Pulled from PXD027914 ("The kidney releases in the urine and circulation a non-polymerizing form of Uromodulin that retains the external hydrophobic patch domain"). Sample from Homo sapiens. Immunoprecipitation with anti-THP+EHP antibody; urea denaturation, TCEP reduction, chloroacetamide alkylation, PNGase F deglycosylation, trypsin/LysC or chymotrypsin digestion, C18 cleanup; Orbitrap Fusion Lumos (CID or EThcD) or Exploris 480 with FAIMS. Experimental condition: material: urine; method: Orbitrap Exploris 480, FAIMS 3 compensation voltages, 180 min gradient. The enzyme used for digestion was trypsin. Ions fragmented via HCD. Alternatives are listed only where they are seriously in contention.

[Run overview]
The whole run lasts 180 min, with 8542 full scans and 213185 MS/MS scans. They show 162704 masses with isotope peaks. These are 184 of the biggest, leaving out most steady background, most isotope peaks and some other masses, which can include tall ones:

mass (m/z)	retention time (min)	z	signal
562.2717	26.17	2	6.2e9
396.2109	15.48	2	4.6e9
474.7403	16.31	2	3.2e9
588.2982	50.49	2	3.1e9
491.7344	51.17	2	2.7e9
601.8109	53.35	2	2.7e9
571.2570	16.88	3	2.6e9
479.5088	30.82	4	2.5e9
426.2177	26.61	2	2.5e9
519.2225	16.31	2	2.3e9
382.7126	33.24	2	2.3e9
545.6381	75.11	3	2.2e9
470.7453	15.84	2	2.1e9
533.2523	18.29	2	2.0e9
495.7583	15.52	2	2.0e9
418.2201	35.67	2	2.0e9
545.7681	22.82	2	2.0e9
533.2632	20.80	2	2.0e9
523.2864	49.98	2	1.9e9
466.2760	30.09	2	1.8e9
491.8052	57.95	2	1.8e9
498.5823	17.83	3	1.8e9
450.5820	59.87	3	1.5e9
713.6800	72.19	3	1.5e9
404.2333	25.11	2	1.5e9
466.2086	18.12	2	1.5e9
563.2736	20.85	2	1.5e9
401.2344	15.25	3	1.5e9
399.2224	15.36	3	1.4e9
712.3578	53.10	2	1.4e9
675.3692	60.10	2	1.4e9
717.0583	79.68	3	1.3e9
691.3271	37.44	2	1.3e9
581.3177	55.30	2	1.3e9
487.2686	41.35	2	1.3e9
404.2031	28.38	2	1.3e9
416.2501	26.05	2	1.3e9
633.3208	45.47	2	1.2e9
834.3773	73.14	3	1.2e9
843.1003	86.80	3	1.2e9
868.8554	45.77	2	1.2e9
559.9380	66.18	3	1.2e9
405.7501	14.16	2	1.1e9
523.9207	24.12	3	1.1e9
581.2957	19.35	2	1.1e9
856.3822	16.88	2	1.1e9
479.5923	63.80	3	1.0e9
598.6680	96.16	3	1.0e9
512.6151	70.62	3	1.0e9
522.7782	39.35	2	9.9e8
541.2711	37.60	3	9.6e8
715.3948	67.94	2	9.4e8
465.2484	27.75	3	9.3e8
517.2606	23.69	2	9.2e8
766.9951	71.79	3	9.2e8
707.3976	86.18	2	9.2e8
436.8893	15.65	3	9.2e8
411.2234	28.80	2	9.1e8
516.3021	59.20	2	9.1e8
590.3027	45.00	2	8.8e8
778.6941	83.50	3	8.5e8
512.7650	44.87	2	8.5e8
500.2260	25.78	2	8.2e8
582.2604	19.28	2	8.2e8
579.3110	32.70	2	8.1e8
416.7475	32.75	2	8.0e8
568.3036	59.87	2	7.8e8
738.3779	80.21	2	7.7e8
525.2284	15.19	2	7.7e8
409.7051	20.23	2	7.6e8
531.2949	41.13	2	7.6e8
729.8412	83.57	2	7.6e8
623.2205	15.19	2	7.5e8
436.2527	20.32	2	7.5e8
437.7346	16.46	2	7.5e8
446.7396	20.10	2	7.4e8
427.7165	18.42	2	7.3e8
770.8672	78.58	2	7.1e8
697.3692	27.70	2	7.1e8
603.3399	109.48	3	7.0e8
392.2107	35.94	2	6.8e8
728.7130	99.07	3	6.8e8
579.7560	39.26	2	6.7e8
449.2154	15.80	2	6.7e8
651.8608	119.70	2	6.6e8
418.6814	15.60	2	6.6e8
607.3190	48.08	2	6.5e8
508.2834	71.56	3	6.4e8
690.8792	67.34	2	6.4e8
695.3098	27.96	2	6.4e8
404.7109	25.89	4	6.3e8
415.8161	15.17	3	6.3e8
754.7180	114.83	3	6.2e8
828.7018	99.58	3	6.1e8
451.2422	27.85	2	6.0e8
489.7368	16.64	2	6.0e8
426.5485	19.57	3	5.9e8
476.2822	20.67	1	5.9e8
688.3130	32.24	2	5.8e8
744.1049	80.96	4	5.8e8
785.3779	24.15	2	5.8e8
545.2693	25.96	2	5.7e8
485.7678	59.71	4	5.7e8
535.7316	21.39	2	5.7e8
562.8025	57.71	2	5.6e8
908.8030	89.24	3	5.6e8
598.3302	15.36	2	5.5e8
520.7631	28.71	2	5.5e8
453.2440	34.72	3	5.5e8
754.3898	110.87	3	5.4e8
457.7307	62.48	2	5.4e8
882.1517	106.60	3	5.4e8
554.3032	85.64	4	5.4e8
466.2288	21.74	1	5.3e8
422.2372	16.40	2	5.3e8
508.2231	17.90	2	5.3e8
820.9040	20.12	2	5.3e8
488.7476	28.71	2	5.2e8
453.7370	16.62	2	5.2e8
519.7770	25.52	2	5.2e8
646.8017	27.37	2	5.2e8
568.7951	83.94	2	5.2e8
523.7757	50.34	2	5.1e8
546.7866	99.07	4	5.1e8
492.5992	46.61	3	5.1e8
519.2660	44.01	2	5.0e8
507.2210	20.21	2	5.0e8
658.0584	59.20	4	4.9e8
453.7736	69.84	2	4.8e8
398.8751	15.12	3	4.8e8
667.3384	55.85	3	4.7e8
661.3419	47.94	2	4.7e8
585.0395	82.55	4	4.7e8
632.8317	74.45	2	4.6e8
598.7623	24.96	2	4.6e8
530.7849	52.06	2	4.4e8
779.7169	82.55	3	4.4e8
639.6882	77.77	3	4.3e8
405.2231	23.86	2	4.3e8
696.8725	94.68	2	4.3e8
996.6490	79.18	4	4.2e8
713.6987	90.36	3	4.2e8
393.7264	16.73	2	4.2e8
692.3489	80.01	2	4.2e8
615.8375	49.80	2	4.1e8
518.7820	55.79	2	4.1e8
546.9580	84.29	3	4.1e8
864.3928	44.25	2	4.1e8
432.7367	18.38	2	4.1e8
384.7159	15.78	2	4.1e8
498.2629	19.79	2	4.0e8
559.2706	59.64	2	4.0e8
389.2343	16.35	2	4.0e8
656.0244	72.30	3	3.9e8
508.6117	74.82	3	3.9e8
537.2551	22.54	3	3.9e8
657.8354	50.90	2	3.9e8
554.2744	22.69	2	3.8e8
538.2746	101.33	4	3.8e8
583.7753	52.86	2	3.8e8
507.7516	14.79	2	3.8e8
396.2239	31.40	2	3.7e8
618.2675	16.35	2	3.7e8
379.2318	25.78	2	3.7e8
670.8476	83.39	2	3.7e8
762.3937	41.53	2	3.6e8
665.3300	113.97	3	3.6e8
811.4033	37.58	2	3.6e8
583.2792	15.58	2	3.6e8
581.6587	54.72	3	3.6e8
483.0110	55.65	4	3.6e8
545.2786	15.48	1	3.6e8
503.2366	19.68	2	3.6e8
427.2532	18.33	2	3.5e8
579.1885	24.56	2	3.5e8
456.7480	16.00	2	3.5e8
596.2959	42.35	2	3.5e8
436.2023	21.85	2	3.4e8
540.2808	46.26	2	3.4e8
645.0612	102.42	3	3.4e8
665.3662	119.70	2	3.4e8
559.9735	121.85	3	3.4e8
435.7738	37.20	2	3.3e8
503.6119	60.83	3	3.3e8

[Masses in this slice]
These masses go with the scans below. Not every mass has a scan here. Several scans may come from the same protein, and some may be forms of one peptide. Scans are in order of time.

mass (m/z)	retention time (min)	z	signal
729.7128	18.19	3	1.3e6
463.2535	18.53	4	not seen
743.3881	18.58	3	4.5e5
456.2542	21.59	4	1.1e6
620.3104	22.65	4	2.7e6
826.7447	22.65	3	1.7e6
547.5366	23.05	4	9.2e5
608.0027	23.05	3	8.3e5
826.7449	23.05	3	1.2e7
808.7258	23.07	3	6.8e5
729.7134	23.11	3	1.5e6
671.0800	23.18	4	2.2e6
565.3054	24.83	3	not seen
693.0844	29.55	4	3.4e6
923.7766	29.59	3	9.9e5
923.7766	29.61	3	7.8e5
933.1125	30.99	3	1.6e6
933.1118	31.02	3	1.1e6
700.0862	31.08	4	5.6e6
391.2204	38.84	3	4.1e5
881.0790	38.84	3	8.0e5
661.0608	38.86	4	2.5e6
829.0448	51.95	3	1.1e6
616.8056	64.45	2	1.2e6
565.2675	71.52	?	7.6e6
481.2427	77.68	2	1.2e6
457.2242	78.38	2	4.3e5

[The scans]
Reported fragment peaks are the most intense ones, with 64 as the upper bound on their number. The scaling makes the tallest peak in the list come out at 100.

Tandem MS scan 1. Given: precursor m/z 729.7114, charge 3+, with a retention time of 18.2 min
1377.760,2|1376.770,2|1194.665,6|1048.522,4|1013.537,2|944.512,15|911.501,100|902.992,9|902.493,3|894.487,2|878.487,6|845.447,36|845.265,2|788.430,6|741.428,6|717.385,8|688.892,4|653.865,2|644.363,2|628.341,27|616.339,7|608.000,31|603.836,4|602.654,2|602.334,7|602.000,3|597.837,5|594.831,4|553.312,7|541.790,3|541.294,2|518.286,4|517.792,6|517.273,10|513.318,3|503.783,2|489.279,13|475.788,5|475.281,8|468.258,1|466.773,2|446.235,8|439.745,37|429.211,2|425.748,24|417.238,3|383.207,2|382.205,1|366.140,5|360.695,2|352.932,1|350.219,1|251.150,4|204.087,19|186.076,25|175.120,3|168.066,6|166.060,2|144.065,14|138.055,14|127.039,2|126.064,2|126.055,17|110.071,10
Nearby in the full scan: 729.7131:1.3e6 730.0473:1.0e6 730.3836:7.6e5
Top hit: KRVEDLHVGATVAPSSR with O-linked sugar of composition HexNAc1Hex1 (+365.132 Da) (unlocalised)
Probability correct: 0.90
From: Plasma serine protease inhibitor (SERPINA5, P05154)
Fragment annotation: immonium H (110.07), oxonium HexNAc fragment (138.06), oxonium HexNAc fragment (144.07), oxonium HexNAc-2H2O (168.07), y1 (175.12), oxonium HexNAc-H2O (186.08), oxonium HexNAc (204.09), internal LH (251.15), internal LHV (350.22), oxonium HexHexNAc (366.14), y4-17 (429.21), b7^2 (439.75), y4 (446.24), b8^2 (489.28), b4 (513.32), y5 (517.27), b9^2 (517.79), y11^2 (541.29), b10^2 (553.31), b11-18^2 (594.83), y12^2 (597.84), b11^2 (603.84), Y0^3 (608.00), y6 (616.34), b5 (628.34), b12-18^2 (644.36), b13^2 (688.89), y7 (717.39), b6 (741.43), y8 (788.43), y9 (845.45), b7 (878.49), Y0^2 (911.50), y10 (944.51), y12 (1194.67), b13 (1376.77)

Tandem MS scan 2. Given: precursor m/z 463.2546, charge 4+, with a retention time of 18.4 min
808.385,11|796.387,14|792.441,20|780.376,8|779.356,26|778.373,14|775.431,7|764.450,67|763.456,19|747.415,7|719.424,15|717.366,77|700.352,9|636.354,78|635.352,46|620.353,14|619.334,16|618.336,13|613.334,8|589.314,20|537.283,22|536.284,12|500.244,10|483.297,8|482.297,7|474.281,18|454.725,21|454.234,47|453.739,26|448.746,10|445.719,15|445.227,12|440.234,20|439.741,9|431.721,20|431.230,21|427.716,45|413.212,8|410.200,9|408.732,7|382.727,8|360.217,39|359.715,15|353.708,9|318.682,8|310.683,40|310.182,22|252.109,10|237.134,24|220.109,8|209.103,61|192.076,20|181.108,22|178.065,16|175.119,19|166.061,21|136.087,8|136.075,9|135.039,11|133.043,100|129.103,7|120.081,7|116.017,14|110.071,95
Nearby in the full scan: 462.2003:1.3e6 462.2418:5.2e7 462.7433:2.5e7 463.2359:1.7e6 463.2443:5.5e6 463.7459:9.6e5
Top hit: no confident match

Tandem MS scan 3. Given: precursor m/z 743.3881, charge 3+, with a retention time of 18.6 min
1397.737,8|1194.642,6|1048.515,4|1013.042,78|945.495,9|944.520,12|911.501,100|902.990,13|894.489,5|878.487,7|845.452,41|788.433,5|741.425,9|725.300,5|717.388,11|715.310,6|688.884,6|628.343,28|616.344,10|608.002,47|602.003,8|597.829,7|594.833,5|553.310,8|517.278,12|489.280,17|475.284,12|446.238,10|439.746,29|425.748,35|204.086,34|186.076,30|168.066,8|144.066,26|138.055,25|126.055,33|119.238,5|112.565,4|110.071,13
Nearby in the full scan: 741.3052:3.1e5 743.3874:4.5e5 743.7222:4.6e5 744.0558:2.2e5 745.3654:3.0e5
Top hit: KRVEDLHVGATVAPSSR with O-linked sugar of composition HexNAc2 (+406.159 Da); the site is not settled
Probability correct: 0.90
From: Plasma serine protease inhibitor (SERPINA5, P05154)
Fragment annotation: immonium H (110.07), oxonium HexNAc fragment (138.06), oxonium HexNAc fragment (144.07), oxonium HexNAc-2H2O (168.07), oxonium HexNAc-H2O (186.08), oxonium HexNAc (204.09), b7^2 (439.75), y4 (446.24), b8^2 (489.28), y5 (517.28), b10^2 (553.31), b11-18^2 (594.83), y12^2 (597.83), Y0^3 (608.00), y6 (616.34), b5 (628.34), b13^2 (688.88), y7 (717.39), b6 (741.43), y8 (788.43), y9 (845.45), b7 (878.49), Y0^2 (911.50), y10 (944.52), Y1^2 (1013.04), y12 (1194.64)

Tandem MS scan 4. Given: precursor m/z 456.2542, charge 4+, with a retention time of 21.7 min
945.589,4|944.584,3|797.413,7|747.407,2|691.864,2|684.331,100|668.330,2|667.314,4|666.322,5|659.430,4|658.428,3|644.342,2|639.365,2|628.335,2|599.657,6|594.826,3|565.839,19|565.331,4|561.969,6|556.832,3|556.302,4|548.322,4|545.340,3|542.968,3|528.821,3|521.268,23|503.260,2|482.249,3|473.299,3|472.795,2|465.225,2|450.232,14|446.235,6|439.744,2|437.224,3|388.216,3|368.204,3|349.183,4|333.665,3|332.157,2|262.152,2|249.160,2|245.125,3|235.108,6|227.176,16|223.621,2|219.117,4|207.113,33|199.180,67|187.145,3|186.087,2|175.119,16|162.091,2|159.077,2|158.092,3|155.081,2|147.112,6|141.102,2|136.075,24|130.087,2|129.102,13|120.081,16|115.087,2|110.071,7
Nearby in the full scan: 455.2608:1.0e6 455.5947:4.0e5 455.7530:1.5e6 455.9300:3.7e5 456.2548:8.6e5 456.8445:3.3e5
Top hit: KRVEDLHVGATVAPSSR
Probability correct: 0.90
From: Plasma serine protease inhibitor (SERPINA5, P05154)
Fragment annotation: immonium H (110.07), y1-17 (158.09), y1 (175.12), y4^2 (223.62), y2-17 (245.13), y2 (262.15), y3-17 (332.16), y3 (349.18), b7^2 (439.74), y4 (446.24), b11-18^2 (594.83), b5 (628.34)

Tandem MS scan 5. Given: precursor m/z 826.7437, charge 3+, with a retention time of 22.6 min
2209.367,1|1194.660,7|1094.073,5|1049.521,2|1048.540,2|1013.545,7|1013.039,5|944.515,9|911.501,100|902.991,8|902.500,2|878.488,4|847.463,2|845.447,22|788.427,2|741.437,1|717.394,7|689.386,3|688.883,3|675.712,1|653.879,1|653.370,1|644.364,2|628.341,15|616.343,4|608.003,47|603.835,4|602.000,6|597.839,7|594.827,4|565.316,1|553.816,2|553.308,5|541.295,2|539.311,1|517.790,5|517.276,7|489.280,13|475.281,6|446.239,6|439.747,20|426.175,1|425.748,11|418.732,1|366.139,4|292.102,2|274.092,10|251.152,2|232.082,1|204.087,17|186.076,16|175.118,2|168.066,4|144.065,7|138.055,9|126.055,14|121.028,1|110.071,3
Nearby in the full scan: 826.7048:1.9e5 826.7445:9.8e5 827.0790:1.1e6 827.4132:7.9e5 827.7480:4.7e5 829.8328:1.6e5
Top hit: KRVEDLHVGATVAPSSR, carrying O-linked sugar of composition HexNAc1Hex1NeuAc1 (+656.228 Da) at an undetermined site
Probability correct: 0.90
From: Plasma serine protease inhibitor (SERPINA5, P05154)
Fragment annotation: immonium H (110.07), oxonium HexNAc fragment (138.06), oxonium HexNAc fragment (144.07), oxonium HexNAc-2H2O (168.07), y1 (175.12), oxonium HexNAc-H2O (186.08), oxonium HexNAc (204.09), internal LH (251.15), oxonium NeuAc-H2O (274.09), oxonium NeuAc (292.10), oxonium HexHexNAc (366.14), b7^2 (439.75), y4 (446.24), b8^2 (489.28), y5 (517.28), b9^2 (517.79), y11^2 (541.30), b10^2 (553.31), b11-18^2 (594.83), y12^2 (597.84), b11^2 (603.84), Y0^3 (608.00), y6 (616.34), b5 (628.34), b12-18^2 (644.36), b12^2 (653.37), b13^2 (688.88), b13^2+i (689.39), y7 (717.39), b6 (741.44), y8 (788.43), y9 (845.45), y16^2 (847.46), b7 (878.49), Y0^2 (911.50), y10 (944.52), Y1^2 (1013.04), Y1^2+i (1013.55), y12 (1194.66)

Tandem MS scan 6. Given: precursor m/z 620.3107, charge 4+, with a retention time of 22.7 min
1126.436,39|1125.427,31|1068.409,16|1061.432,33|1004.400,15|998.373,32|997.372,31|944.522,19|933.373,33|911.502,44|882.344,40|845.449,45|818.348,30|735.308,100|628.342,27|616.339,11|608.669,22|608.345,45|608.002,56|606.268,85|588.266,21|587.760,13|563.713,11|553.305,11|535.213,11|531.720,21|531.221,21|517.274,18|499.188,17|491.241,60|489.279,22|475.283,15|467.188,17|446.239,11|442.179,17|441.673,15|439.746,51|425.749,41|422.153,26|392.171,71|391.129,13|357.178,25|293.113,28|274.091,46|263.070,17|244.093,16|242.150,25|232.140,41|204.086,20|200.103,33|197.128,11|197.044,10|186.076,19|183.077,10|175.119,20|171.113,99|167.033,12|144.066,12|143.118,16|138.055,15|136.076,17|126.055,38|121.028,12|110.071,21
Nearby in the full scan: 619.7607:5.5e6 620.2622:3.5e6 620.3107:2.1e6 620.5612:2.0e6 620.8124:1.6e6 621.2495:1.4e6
Top hit: KRVEDLHVGATVAPSSR plus O-linked sugar of composition HexNAc1Hex1NeuAc1 (+656.228 Da), site not determined
Probability correct: 0.90
From: Plasma serine protease inhibitor (SERPINA5, P05154)
Fragment annotation: immonium H (110.07), oxonium HexNAc fragment (138.06), oxonium HexNAc fragment (144.07), y1 (175.12), oxonium HexNAc-H2O (186.08), oxonium HexNAc (204.09), oxonium NeuAc-H2O (274.09), b7^2 (439.75), y4 (446.24), b8^2 (489.28), y5 (517.27), b10^2 (553.31), Y0^3 (608.00), y6 (616.34), b5 (628.34), y9 (845.45), Y0^2 (911.50), y10 (944.52)

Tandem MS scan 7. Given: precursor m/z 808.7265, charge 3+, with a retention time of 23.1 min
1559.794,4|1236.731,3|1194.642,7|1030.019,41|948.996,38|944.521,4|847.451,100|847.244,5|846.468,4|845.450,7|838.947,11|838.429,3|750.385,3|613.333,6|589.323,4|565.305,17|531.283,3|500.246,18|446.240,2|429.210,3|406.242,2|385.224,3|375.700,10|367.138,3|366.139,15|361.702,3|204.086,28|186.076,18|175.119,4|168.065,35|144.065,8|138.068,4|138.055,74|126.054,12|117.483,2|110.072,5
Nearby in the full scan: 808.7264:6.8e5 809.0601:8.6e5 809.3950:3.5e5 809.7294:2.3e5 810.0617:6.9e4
Top hit: RVEDLHVGATVAPSSR plus O-linked sugar of composition HexNAc2Hex2 (+730.264 Da), site not determined
Probability correct: 0.90
From: Plasma serine protease inhibitor (SERPINA5, P05154)
Fragment annotation: immonium H (110.07), oxonium HexNAc fragment (138.06), oxonium HexNAc fragment (144.07), oxonium HexNAc-2H2O (168.07), y1 (175.12), oxonium HexNAc-H2O (186.08), oxonium HexNAc (204.09), oxonium HexHexNAc (366.14), b6^2 (375.70), b3 (385.22), y4-17 (429.21), y4 (446.24), b4 (500.25), Y0^3 (565.31), b11^2 (589.32), b5 (613.33), b6 (750.39), y9 (845.45), Y0^2 (847.45), y10 (944.52), Y1^2 (949.00)

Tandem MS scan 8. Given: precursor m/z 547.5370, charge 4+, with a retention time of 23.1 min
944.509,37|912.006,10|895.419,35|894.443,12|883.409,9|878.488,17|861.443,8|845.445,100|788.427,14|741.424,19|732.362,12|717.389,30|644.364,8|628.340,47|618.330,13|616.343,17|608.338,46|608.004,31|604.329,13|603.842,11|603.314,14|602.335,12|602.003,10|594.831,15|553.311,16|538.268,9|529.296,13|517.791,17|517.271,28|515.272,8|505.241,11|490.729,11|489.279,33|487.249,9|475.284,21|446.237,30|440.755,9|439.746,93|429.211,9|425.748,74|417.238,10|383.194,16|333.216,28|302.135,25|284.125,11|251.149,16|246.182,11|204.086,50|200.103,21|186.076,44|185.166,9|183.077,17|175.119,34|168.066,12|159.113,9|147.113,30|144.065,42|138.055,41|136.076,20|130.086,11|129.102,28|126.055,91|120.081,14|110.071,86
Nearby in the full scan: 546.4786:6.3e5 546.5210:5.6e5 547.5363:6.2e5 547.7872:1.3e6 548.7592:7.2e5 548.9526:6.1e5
Top hit: KRVEDLHVGATVAPSSR plus O-linked sugar of composition HexNAc1Hex1 (+365.132 Da), site not determined
Probability correct: 0.90
From: Plasma serine protease inhibitor (SERPINA5, P05154)
Fragment annotation: immonium H (110.07), oxonium HexNAc fragment (138.06), oxonium HexNAc fragment (144.07), oxonium HexNAc-2H2O (168.07), y1 (175.12), oxonium HexNAc-H2O (186.08), oxonium HexNAc (204.09), internal LH (251.15), y4-17 (429.21), b7^2 (439.75), y4 (446.24), b8^2 (489.28), y5 (517.27), b9^2 (517.79), b10^2 (553.31), b11-18^2 (594.83), b11^2 (603.84), Y0^3 (608.00), Y0^3+i (608.34), y6 (616.34), b5 (628.34), b12-18^2 (644.36), y7 (717.39), b6 (741.42), y8 (788.43), y9 (845.45), b7 (878.49), y10 (944.51)

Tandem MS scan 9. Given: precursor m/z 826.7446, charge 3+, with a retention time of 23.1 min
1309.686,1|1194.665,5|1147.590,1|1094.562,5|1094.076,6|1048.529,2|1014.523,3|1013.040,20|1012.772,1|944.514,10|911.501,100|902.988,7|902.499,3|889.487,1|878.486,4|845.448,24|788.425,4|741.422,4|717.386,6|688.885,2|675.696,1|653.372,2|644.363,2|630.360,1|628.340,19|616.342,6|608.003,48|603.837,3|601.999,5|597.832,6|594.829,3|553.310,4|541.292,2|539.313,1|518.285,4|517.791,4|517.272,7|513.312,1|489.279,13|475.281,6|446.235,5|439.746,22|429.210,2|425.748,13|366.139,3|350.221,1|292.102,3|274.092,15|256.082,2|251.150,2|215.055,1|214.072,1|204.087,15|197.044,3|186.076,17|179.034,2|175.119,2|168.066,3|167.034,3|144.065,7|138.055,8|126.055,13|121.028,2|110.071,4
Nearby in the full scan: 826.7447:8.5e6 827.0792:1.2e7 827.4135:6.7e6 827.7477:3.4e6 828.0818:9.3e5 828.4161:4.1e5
Top hit: KRVEDLHVGATVAPSSR with O-linked sugar of composition HexNAc1Hex1NeuAc1 (+656.228 Da) (unlocalised)
Probability correct: 0.90
From: Plasma serine protease inhibitor (SERPINA5, P05154)
Fragment annotation: immonium H (110.07), oxonium HexNAc fragment (138.06), oxonium HexNAc fragment (144.07), oxonium HexNAc-2H2O (168.07), y1 (175.12), oxonium HexNAc-H2O (186.08), oxonium HexNAc (204.09), internal LH (251.15), oxonium NeuAc-H2O (274.09), oxonium NeuAc (292.10), internal LHV (350.22), oxonium HexHexNAc (366.14), y4-17 (429.21), b7^2 (439.75), y4 (446.24), b8^2 (489.28), b4 (513.31), y5 (517.27), b9^2 (517.79), y11^2 (541.29), b10^2 (553.31), b11-18^2 (594.83), y12^2 (597.83), b11^2 (603.84), Y0^3 (608.00), y6 (616.34), b5 (628.34), b12-18^2 (644.36), b12^2 (653.37), Y1^3 (675.70), b13^2 (688.89), y7 (717.39), b6 (741.42), y8 (788.43), y9 (845.45), b7 (878.49), Y0^2 (911.50), y10 (944.51), Y1^2 (1013.04), y12 (1194.67), y13 (1309.69)

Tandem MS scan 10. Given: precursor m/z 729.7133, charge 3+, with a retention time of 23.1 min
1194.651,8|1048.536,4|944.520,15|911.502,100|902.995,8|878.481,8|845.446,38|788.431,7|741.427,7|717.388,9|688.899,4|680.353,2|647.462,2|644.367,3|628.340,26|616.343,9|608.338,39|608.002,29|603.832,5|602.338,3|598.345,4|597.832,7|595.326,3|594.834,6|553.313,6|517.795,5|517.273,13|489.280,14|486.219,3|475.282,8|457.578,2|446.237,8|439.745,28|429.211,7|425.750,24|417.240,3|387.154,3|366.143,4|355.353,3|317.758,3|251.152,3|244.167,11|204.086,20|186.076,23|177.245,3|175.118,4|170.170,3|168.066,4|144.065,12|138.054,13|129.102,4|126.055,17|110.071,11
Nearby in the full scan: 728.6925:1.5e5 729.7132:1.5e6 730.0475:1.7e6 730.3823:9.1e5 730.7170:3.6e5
Top hit: KRVEDLHVGATVAPSSR, carrying O-linked sugar of composition HexNAc1Hex1 (+365.132 Da) at an undetermined site
Probability correct: 0.90
From: Plasma serine protease inhibitor (SERPINA5, P05154)
Fragment annotation: immonium H (110.07), oxonium HexNAc fragment (138.05), oxonium HexNAc fragment (144.07), oxonium HexNAc-2H2O (168.07), y1 (175.12), oxonium HexNAc-H2O (186.08), oxonium HexNAc (204.09), internal LH (251.15), oxonium HexHexNAc (366.14), y4-17 (429.21), b7^2 (439.75), y4 (446.24), b8^2 (489.28), y5 (517.27), b9^2 (517.80), b10^2 (553.31), b11-18^2 (594.83), b11-17^2 (595.33), y12^2 (597.83), b11^2 (603.83), Y0^3 (608.00), Y0^3+i (608.34), y6 (616.34), b5 (628.34), b12-18^2 (644.37), b13^2 (688.90), y7 (717.39), b6 (741.43), y8 (788.43), y9 (845.45), b7 (878.48), Y0^2 (911.50), y10 (944.52), y12 (1194.65)

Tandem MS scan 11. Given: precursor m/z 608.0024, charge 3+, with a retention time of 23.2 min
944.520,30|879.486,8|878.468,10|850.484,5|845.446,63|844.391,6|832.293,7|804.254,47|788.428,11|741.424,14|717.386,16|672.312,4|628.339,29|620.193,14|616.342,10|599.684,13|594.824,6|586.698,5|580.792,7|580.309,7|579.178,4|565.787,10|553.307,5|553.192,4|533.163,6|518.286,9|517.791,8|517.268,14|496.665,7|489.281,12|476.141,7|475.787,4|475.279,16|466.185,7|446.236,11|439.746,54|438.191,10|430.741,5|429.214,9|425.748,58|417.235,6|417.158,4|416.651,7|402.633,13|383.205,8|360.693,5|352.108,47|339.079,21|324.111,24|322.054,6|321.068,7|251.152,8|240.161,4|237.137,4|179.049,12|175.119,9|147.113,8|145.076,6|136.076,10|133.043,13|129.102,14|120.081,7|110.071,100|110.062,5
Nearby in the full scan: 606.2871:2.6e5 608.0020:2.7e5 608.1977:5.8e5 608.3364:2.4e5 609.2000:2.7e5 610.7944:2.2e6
The same neutral mass as scan 4, in a different charge state, but 2 min later. The peaks in common include scan 4's b5, b7^2, y1 and y4.
Top hit: KRVEDLHVGATVAPSSR
Probability correct: 0.99
From: Plasma serine protease inhibitor (SERPINA5, P05154)
Fragment annotation: immonium H (110.07), y1 (175.12), internal LH (251.15), y4-17 (429.21), b7-18^2 (430.74), b7^2 (439.75), y4 (446.24), b8^2 (489.28), y5 (517.27), b9^2 (517.79), b10^2 (553.31), b11-18^2 (594.82), y6 (616.34), b5 (628.34), y7 (717.39), b6 (741.42), y8 (788.43), y9 (845.45), y10 (944.52)

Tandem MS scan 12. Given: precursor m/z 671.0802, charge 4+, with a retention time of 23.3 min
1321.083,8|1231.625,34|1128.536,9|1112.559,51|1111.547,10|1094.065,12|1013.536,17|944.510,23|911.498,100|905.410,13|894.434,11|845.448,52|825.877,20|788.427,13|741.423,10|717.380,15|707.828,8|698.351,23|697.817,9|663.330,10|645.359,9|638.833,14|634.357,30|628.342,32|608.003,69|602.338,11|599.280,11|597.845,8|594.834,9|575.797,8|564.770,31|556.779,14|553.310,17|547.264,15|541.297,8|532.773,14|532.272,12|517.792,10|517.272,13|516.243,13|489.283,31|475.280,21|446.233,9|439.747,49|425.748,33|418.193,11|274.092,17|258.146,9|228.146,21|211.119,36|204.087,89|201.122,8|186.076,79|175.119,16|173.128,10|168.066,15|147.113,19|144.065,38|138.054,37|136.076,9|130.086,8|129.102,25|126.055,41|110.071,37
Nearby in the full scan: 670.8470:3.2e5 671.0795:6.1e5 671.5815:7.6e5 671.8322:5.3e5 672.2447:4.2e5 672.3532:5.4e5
Top hit: KRVEDLHVGATVAPSSR and O-linked sugar of composition HexNAc2Hex1NeuAc1 (+859.307 Da), position not fixed by the fragments
Probability correct: 0.90
From: Plasma serine protease inhibitor (SERPINA5, P05154)
Fragment annotation: immonium H (110.07), oxonium HexNAc fragment (138.05), oxonium HexNAc fragment (144.07), oxonium HexNAc-2H2O (168.07), internal TV-28 (173.13), y1 (175.12), oxonium HexNAc-H2O (186.08), internal TV (201.12), oxonium HexNAc (204.09), oxonium NeuAc-H2O (274.09), b7^2 (439.75), y4 (446.23), b8^2 (489.28), y5 (517.27), b9^2 (517.79), y11-17^2 (532.77), y11^2 (541.30), b10^2 (553.31), b11-18^2 (594.83), y12^2 (597.85), Y0^3 (608.00), b5 (628.34), y7 (717.38), b6 (741.42), y8 (788.43), y9 (845.45), precursor^3 (894.43), Y0^2 (911.50), y10 (944.51)

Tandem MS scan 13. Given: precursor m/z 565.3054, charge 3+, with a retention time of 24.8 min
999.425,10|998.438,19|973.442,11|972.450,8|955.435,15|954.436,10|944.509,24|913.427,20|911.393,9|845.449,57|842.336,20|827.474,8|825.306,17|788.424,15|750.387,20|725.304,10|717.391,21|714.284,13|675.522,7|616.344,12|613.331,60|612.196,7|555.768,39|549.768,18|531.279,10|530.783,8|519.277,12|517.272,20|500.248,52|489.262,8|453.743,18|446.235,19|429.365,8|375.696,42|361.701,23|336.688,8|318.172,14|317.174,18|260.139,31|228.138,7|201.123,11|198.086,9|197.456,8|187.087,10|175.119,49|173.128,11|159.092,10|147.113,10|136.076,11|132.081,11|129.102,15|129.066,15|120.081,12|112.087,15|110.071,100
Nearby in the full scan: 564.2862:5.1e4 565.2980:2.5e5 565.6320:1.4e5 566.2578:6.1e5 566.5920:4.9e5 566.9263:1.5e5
Against scan 11, the neutral mass is about 128.09 Da lighter. Shared peaks include scan 11's y1, y4, y5, y6, y7, y8, y9 and y10. Shifted by that mass, divided by the ion's charge: scan 11's b5 to 500.25 (b4 here), b6 to 613.33 (b5 here), b7^2 to 375.70 (b6^2 here), b9^2 to 453.74 (b8^2 here), b10^2 to 489.26 (b9^2 here).
Top hit: RVEDLHVGATVAPSSR
Probability correct: 0.99
From: Plasma serine protease inhibitor (SERPINA5, P05154)
Fragment annotation: immonium H (110.07), immonium R-17 (112.09), b2-17^2 (120.08), internal GA (129.07), internal TV-28 (173.13), y1 (175.12), internal TV (201.12), b6^2 (375.70), y4 (446.24), b8^2 (453.74), b9^2 (489.26), b4 (500.25), y5 (517.27), b10-18^2 (530.78), b10-17^2 (531.28), b5 (613.33), y6 (616.34), y7 (717.39), b6 (750.39), y8 (788.42), y9 (845.45), y10 (944.51)

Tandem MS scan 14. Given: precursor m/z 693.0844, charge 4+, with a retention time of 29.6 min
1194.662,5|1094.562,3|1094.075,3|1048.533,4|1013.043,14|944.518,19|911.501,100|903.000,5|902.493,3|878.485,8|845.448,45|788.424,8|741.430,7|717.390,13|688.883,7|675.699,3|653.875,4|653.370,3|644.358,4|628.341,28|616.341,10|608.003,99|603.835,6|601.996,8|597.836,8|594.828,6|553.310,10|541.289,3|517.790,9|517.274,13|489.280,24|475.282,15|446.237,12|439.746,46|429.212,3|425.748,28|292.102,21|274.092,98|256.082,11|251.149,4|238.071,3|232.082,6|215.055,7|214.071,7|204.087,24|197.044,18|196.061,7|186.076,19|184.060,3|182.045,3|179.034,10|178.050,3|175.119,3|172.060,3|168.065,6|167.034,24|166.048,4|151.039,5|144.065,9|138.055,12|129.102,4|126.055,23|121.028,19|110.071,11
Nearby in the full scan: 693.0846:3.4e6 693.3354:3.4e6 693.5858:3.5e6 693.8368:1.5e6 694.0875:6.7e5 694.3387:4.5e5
Top hit: KRVEDLHVGATVAPSSR + O-linked sugar of composition HexNAc1Hex1NeuAc2 (+947.323 Da) (site open)
Probability correct: 0.90
From: Plasma serine protease inhibitor (SERPINA5, P05154)
Fragment annotation: immonium H (110.07), oxonium HexNAc fragment (138.06), oxonium HexNAc fragment (144.07), oxonium HexNAc-2H2O (168.07), y1 (175.12), oxonium HexNAc-H2O (186.08), oxonium HexNAc (204.09), internal LH (251.15), oxonium NeuAc-H2O (274.09), oxonium NeuAc (292.10), y4-17 (429.21), b7^2 (439.75), y4 (446.24), b8^2 (489.28), y5 (517.27), b9^2 (517.79), y11^2 (541.29), b10^2 (553.31), b11-18^2 (594.83), y12^2 (597.84), b11^2 (603.84), Y0^3 (608.00), y6 (616.34), b5 (628.34), b12-18^2 (644.36), b12^2 (653.37), b12^2+i (653.88), Y1^3 (675.70), b13^2 (688.88), y7 (717.39), b6 (741.43), y8 (788.42), y9 (845.45), b7 (878.49), Y0^2 (911.50), y10 (944.52), Y1^2 (1013.04), y12 (1194.66)

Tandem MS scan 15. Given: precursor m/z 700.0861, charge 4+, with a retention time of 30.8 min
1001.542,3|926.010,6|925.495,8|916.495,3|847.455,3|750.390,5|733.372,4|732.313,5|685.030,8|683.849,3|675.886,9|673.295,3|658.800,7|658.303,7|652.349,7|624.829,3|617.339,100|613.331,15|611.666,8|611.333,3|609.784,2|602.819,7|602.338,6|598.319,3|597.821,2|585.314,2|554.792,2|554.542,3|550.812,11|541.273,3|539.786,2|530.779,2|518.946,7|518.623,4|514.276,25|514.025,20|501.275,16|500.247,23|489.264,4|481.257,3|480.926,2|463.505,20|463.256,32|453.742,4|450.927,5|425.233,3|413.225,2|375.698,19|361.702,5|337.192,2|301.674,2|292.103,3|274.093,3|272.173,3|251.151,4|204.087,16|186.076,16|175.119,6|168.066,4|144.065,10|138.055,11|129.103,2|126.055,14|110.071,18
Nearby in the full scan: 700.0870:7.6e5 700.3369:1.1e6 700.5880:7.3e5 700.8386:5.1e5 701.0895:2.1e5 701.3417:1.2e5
Top hit: RVEDLHVGATVAPSSRR, carrying O-linked sugar of composition HexNAc1Hex1NeuAc2 (+947.323 Da) at an undetermined site
Probability correct: 0.90
From: Plasma serine protease inhibitor (SERPINA5, P05154)
Fragment annotation: immonium H (110.07), oxonium HexNAc fragment (138.06), oxonium HexNAc fragment (144.07), oxonium HexNAc-2H2O (168.07), y1 (175.12), oxonium HexNAc-H2O (186.08), oxonium HexNAc (204.09), internal LH (251.15), oxonium NeuAc-H2O (274.09), oxonium NeuAc (292.10), y5^2 (301.67), y6^2 (337.19), b6^2 (375.70), y12^3 (413.23), b7^2 (425.23), y13^3 (450.93), b8^2 (453.74), Y0^4 (463.26), Y0^4+i (463.51), b9^2 (489.26), b4 (500.25), y10^2 (501.28), Y1^4 (514.03), Y1^4+i (514.28), b10-18^2 (530.78), b10^2 (539.79), y11^2 (550.81), y5-17 (585.31), y5 (602.34), b5 (613.33), Y0^3 (617.34), b12^2 (624.83), y13^2 (675.89), Y1^3 (685.03), b6-17 (733.37), b6 (750.39), y16^2 (847.46), Y0^2 (925.50), y10 (1001.54)

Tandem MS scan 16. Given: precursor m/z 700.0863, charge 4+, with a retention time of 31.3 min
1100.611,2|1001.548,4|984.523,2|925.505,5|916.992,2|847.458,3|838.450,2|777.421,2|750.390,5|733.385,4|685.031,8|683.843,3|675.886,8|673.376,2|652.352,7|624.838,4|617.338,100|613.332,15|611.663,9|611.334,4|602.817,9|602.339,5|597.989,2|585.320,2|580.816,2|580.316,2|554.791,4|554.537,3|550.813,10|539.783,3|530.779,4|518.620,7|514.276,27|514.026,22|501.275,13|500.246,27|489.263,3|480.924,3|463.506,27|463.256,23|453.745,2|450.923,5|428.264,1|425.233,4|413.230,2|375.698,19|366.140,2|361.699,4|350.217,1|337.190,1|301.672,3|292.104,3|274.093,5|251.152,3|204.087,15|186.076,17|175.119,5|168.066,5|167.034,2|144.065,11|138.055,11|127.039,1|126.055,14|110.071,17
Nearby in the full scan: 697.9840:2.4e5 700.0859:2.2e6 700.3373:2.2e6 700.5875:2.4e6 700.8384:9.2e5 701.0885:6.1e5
Top hit: RVEDLHVGATVAPSSRR and O-linked sugar of composition HexNAc1Hex1NeuAc2 (+947.323 Da), position not fixed by the fragments
Probability correct: 0.90
From: Plasma serine protease inhibitor (SERPINA5, P05154)
Fragment annotation: immonium H (110.07), oxonium HexNAc fragment (138.06), oxonium HexNAc fragment (144.07), oxonium HexNAc-2H2O (168.07), y1 (175.12), oxonium HexNAc-H2O (186.08), oxonium HexNAc (204.09), internal LH (251.15), oxonium NeuAc-H2O (274.09), oxonium NeuAc (292.10), y5^2 (301.67), y6^2 (337.19), internal LHV (350.22), oxonium HexHexNAc (366.14), b6^2 (375.70), y12^3 (413.23), b7^2 (425.23), y13^3 (450.92), b8^2 (453.75), Y0^4 (463.26), Y0^4+i (463.51), b9^2 (489.26), b4 (500.25), y10^2 (501.28), Y1^4 (514.03), Y1^4+i (514.28), b10-18^2 (530.78), b10^2 (539.78), y11^2 (550.81), b11-18^2 (580.32), b11-17^2 (580.82), y5 (602.34), b5 (613.33), Y0^3 (617.34), b12^2 (624.84), y6 (673.38), y13^2 (675.89), Y1^3 (685.03), y14^2 (733.39), b6 (750.39), b16^2 (838.45), y16^2 (847.46), Y0^2 (925.51), y10-17 (984.52), y10 (1001.55), y11 (1100.61)

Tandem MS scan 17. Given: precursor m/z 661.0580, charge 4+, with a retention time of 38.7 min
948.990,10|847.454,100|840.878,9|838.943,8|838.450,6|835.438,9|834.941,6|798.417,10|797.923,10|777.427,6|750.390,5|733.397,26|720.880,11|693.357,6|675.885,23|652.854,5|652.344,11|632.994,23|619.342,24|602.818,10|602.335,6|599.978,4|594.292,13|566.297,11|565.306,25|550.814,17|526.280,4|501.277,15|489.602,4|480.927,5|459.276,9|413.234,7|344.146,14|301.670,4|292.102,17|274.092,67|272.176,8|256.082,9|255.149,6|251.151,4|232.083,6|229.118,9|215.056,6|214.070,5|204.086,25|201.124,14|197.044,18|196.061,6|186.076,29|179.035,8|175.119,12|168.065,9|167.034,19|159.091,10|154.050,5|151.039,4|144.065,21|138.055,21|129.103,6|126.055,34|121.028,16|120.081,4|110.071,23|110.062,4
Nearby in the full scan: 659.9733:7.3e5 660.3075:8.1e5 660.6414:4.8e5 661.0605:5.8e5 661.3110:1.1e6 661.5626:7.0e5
Top hit: VEDLHVGATVAPSSRR, carrying O-linked sugar of composition HexNAc1Hex1NeuAc2 (+947.323 Da) at an undetermined site
Probability correct: 0.90
From: Plasma serine protease inhibitor (SERPINA5, P05154)
Fragment annotation: immonium H (110.07), oxonium HexNAc fragment (138.06), oxonium HexNAc fragment (144.07), oxonium HexNAc-2H2O (168.07), y1 (175.12), oxonium HexNAc-H2O (186.08), a2 (201.12), oxonium HexNAc (204.09), b2 (229.12), internal LH (251.15), oxonium NeuAc-H2O (274.09), oxonium NeuAc (292.10), y5^2 (301.67), b3 (344.15), y12^3 (413.23), y10^2 (501.28), y11^2 (550.81), Y0^3 (565.31), a5 (566.30), b5 (594.29), y5 (602.34), y12^2 (619.34), Y1^3 (632.99), y13^2 (675.89), b6 (693.36), y14^2 (733.40), b7 (750.39), y15^2 (797.92), y15^2+i (798.42), Y0^2 (847.45), Y1^2 (948.99)

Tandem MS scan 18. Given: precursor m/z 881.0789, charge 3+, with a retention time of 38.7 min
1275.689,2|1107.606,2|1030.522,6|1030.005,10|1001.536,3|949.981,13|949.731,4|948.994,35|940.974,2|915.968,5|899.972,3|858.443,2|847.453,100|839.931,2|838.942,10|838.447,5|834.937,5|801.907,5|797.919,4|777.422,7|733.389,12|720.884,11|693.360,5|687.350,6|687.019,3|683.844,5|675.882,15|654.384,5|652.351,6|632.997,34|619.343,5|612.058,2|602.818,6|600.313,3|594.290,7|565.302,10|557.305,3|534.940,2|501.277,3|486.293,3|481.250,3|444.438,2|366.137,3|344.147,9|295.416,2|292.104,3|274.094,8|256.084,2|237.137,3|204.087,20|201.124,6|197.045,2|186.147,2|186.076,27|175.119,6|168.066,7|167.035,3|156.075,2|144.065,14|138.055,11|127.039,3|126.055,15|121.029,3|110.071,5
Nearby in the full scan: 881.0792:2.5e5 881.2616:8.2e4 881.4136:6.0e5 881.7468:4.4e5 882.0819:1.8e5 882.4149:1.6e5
Top hit: VEDLHVGATVAPSSRR, carrying O-linked sugar of composition HexNAc1Hex1NeuAc2 (+947.323 Da) at an undetermined site
Probability correct: 0.90
From: Plasma serine protease inhibitor (SERPINA5, P05154)
Fragment annotation: immonium H (110.07), oxonium HexNAc fragment (138.06), oxonium HexNAc fragment (144.07), oxonium HexNAc-2H2O (168.07), y1 (175.12), oxonium HexNAc-H2O (186.08), a2 (201.12), oxonium HexNAc (204.09), internal HV (237.14), oxonium NeuAc-H2O (274.09), oxonium NeuAc (292.10), b3 (344.15), oxonium HexHexNAc (366.14), y10^2 (501.28), Y0^3 (565.30), b5 (594.29), y12^2 (619.34), Y1^3 (633.00), y13^2 (675.88), b6 (693.36), y14^2 (733.39), y15^2 (797.92), Y0^2 (847.45), Y1^2 (948.99), y10 (1001.54)

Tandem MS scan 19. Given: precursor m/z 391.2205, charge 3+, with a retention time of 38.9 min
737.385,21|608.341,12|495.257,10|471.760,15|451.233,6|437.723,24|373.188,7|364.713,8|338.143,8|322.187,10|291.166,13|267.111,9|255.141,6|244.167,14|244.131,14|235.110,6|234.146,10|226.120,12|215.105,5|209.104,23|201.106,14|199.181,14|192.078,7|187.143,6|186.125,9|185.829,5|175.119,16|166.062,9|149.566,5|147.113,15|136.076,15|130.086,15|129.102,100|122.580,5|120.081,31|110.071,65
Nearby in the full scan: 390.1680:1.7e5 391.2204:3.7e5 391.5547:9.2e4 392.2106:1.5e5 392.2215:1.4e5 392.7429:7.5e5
Top hit: LLAHEIGFGSK
Probability correct: 0.99
From: Parkinson disease protein 7 (PARK7, Q99497)
Fragment annotation: immonium H (110.07), immonium F (120.08), y1-18 (129.10), y1-17 (130.09), y1 (147.11), a2 (199.18), internal AH (209.10), y2 (234.15), internal HE (267.11), y3 (291.17), internal LAH (322.19), y8^2 (437.72), internal LAHE (451.23), y5 (495.26), y6 (608.34), y7 (737.39)

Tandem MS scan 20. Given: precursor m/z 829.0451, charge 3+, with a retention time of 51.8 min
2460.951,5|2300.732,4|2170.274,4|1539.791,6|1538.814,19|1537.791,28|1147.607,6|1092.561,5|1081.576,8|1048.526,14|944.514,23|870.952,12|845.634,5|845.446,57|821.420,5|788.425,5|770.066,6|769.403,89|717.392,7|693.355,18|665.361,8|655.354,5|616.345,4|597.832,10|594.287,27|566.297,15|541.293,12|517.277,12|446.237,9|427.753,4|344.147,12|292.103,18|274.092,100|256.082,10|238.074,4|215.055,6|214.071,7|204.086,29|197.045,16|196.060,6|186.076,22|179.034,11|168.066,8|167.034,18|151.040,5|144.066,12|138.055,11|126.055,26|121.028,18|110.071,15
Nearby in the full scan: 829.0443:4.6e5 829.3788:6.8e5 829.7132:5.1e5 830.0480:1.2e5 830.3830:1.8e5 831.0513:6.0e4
Top hit: VEDLHVGATVAPSSR + O-linked sugar of composition HexNAc1Hex1NeuAc2 (+947.323 Da) (site open)
Probability correct: 0.90
From: Plasma serine protease inhibitor (SERPINA5, P05154)
Fragment annotation: immonium H (110.07), oxonium HexNAc fragment (138.06), oxonium HexNAc fragment (144.07), oxonium HexNAc-2H2O (168.07), oxonium HexNAc-H2O (186.08), oxonium HexNAc (204.09), oxonium NeuAc-H2O (274.09), oxonium NeuAc (292.10), b3 (344.15), y4 (446.24), y5 (517.28), y11^2 (541.29), a5 (566.30), b5 (594.29), y12^2 (597.83), y6 (616.35), y13^2 (655.35), a6 (665.36), b6 (693.36), y7 (717.39), Y0^2 (769.40), y8 (788.43), b8 (821.42), y9 (845.45), Y1^2 (870.95), y10 (944.51), y11 (1081.58), b11 (1092.56), Y0 (1537.79)

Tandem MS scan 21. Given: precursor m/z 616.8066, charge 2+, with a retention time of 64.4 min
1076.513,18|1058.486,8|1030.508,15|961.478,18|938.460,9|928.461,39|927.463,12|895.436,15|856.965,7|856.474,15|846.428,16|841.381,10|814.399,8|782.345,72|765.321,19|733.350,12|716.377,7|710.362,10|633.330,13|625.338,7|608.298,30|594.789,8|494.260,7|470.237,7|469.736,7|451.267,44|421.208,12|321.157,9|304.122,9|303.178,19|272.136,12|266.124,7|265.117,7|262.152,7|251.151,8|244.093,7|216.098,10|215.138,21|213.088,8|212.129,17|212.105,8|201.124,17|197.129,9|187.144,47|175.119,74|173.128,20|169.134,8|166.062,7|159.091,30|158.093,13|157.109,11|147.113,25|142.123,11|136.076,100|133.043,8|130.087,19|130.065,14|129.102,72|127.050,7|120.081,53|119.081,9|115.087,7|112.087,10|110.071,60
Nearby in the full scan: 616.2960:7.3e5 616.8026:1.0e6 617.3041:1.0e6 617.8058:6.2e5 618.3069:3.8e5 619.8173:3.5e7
Top hit: RDFTFDLYR
Probability correct: 0.99
From: Plasma serine protease inhibitor (SERPINA5, P05154)
Fragment annotation: immonium R-17 (112.09), immonium F (120.08), immonium Y (136.08), y1-18 (157.11), y1-17 (158.09), y1 (175.12), b2 (272.14), y2-17 (321.16), y3 (451.27), precursor-17^2 (608.30), b6-17 (765.32), b6 (782.35), y6 (814.40), b7 (895.44), y7 (961.48), b8 (1058.49), y8 (1076.51)

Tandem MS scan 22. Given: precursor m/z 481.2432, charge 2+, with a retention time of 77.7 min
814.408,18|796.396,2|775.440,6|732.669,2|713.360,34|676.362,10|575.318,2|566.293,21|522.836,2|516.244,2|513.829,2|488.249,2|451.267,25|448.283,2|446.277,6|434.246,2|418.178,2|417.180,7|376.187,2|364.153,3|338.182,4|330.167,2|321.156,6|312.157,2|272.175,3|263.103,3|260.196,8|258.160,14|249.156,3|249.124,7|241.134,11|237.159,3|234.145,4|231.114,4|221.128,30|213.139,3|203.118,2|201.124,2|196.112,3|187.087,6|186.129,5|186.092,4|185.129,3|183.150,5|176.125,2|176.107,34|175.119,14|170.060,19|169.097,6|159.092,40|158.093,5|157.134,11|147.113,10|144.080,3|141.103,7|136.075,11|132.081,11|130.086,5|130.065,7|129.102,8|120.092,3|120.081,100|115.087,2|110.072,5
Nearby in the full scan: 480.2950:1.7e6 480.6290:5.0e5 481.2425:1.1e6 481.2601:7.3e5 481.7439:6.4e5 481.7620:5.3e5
Against scan 21, the neutral mass is about 271.13 Da lighter. The peaks in common include that scan's y1, y3 and y6.
Top hit: FTFDLYR
Probability correct: 0.99
From: Plasma serine protease inhibitor (SERPINA5, P05154)
Fragment annotation: immonium F (120.08), immonium Y (136.08), y1-17 (158.09), y1 (175.12), a2 (221.13), b2-18 (231.11), b2 (249.12), internal FD (263.10), y2-17 (321.16), y2 (338.18), internal TFD (364.15), internal FDL (376.19), y3 (451.27), y4 (566.29), y5 (713.36), y6-18 (796.40), y6 (814.41)

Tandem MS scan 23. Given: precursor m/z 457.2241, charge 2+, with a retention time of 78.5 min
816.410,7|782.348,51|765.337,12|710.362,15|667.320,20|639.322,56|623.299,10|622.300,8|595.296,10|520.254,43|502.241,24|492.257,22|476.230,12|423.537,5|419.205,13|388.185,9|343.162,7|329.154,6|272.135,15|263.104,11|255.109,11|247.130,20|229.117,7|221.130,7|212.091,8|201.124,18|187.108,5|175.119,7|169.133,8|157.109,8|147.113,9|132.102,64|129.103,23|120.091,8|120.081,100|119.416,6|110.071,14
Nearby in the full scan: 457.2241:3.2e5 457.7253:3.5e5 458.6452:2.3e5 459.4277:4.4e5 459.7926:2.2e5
Compared with scan 21, the neutral mass is about 319.16 Da lighter. The peaks in common include that scan's b2 and b6. Moved by the same mass: scan 21's y3 to 132.10 (y1 here).
Top hit: RDFTFDL
Probability correct: 0.98
From: Plasma serine protease inhibitor (SERPINA5, P05154)
Fragment annotation: immonium F (120.08), y1 (132.10), y2-18 (229.12), y2 (247.13), b2-17 (255.11), internal DF (263.10), b2 (272.14), b3 (419.21), a4 (492.26), b4-18 (502.24), b4 (520.25), a5 (639.32), b5 (667.32), b6 (782.35)

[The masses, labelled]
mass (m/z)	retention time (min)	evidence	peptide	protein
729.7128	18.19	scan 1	KRVEDLHVGATVAPSSR plus O-linked sugar of composition HexNAc1Hex1 (+365.132 Da), site not determined	SERPINA5
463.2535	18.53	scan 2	unknown	-
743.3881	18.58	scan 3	KRVEDLHVGATVAPSSR, carrying O-linked sugar of composition HexNAc2 (+406.159 Da) at an undetermined site	SERPINA5
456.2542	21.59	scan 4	KRVEDLHVGATVAPSSR	SERPINA5
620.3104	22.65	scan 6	KRVEDLHVGATVAPSSR and O-linked sugar of composition HexNAc1Hex1NeuAc1 (+656.228 Da), position not fixed by the fragments	SERPINA5
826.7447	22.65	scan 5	KRVEDLHVGATVAPSSR plus O-linked sugar of composition HexNAc1Hex1NeuAc1 (+656.228 Da), site not determined	SERPINA5
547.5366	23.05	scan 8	KRVEDLHVGATVAPSSR plus O-linked sugar of composition HexNAc1Hex1 (+365.132 Da), site not determined	SERPINA5
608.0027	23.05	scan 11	KRVEDLHVGATVAPSSR	SERPINA5
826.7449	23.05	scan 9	KRVEDLHVGATVAPSSR, carrying O-linked sugar of composition HexNAc1Hex1NeuAc1 (+656.228 Da) at an undetermined site	SERPINA5
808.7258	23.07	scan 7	RVEDLHVGATVAPSSR with O-linked sugar of composition HexNAc2Hex2 (+730.264 Da) (unlocalised)	SERPINA5
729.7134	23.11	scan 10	KRVEDLHVGATVAPSSR, carrying O-linked sugar of composition HexNAc1Hex1 (+365.132 Da) at an undetermined site	SERPINA5
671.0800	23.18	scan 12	KRVEDLHVGATVAPSSR and O-linked sugar of composition HexNAc2Hex1NeuAc1 (+859.307 Da), position not fixed by the fragments	SERPINA5
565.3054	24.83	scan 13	RVEDLHVGATVAPSSR	SERPINA5
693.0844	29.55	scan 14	KRVEDLHVGATVAPSSR with O-linked sugar of composition HexNAc1Hex1NeuAc2 (+947.323 Da) (unlocalised)	SERPINA5
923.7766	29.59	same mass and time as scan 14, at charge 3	KRVEDLHVGATVAPSSR and O-linked sugar of composition HexNAc1Hex1NeuAc2 (+947.323 Da), position not fixed by the fragments	SERPINA5
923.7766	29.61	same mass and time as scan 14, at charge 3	KRVEDLHVGATVAPSSR + O-linked sugar of composition HexNAc1Hex1NeuAc2 (+947.323 Da) (site open)	SERPINA5
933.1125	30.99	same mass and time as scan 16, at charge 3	RVEDLHVGATVAPSSRR with O-linked sugar of composition HexNAc1Hex1NeuAc2 (+947.323 Da); the site is not settled	SERPINA5
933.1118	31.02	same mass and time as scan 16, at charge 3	RVEDLHVGATVAPSSRR plus O-linked sugar of composition HexNAc1Hex1NeuAc2 (+947.323 Da), site not determined	SERPINA5
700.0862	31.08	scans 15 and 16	RVEDLHVGATVAPSSRR with O-linked sugar of composition HexNAc1Hex1NeuAc2 (+947.323 Da); the site is not settled	SERPINA5
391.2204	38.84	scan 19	LLAHEIGFGSK	PARK7
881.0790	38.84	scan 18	VEDLHVGATVAPSSRR plus O-linked sugar of composition HexNAc1Hex1NeuAc2 (+947.323 Da), site not determined	SERPINA5
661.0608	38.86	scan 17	VEDLHVGATVAPSSRR + O-linked sugar of composition HexNAc1Hex1NeuAc2 (+947.323 Da) (site open)	SERPINA5
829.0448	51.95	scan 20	VEDLHVGATVAPSSR with O-linked sugar of composition HexNAc1Hex1NeuAc2 (+947.323 Da); the site is not settled	SERPINA5
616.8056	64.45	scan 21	RDFTFDLYR	SERPINA5
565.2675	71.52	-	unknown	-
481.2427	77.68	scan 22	FTFDLYR	SERPINA5
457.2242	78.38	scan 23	RDFTFDL	SERPINA5

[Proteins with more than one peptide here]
- Scans 1, 3, 4, 5, 6, 7, 8, 9, 10, 11, 12, 13, 14, 15, 16, 17, 18, 20, 21, 22 and 23: 8 peptides of Plasma serine protease inhibitor (SERPINA5, P05154). These scans cover residues 29-54 of its 406 residues.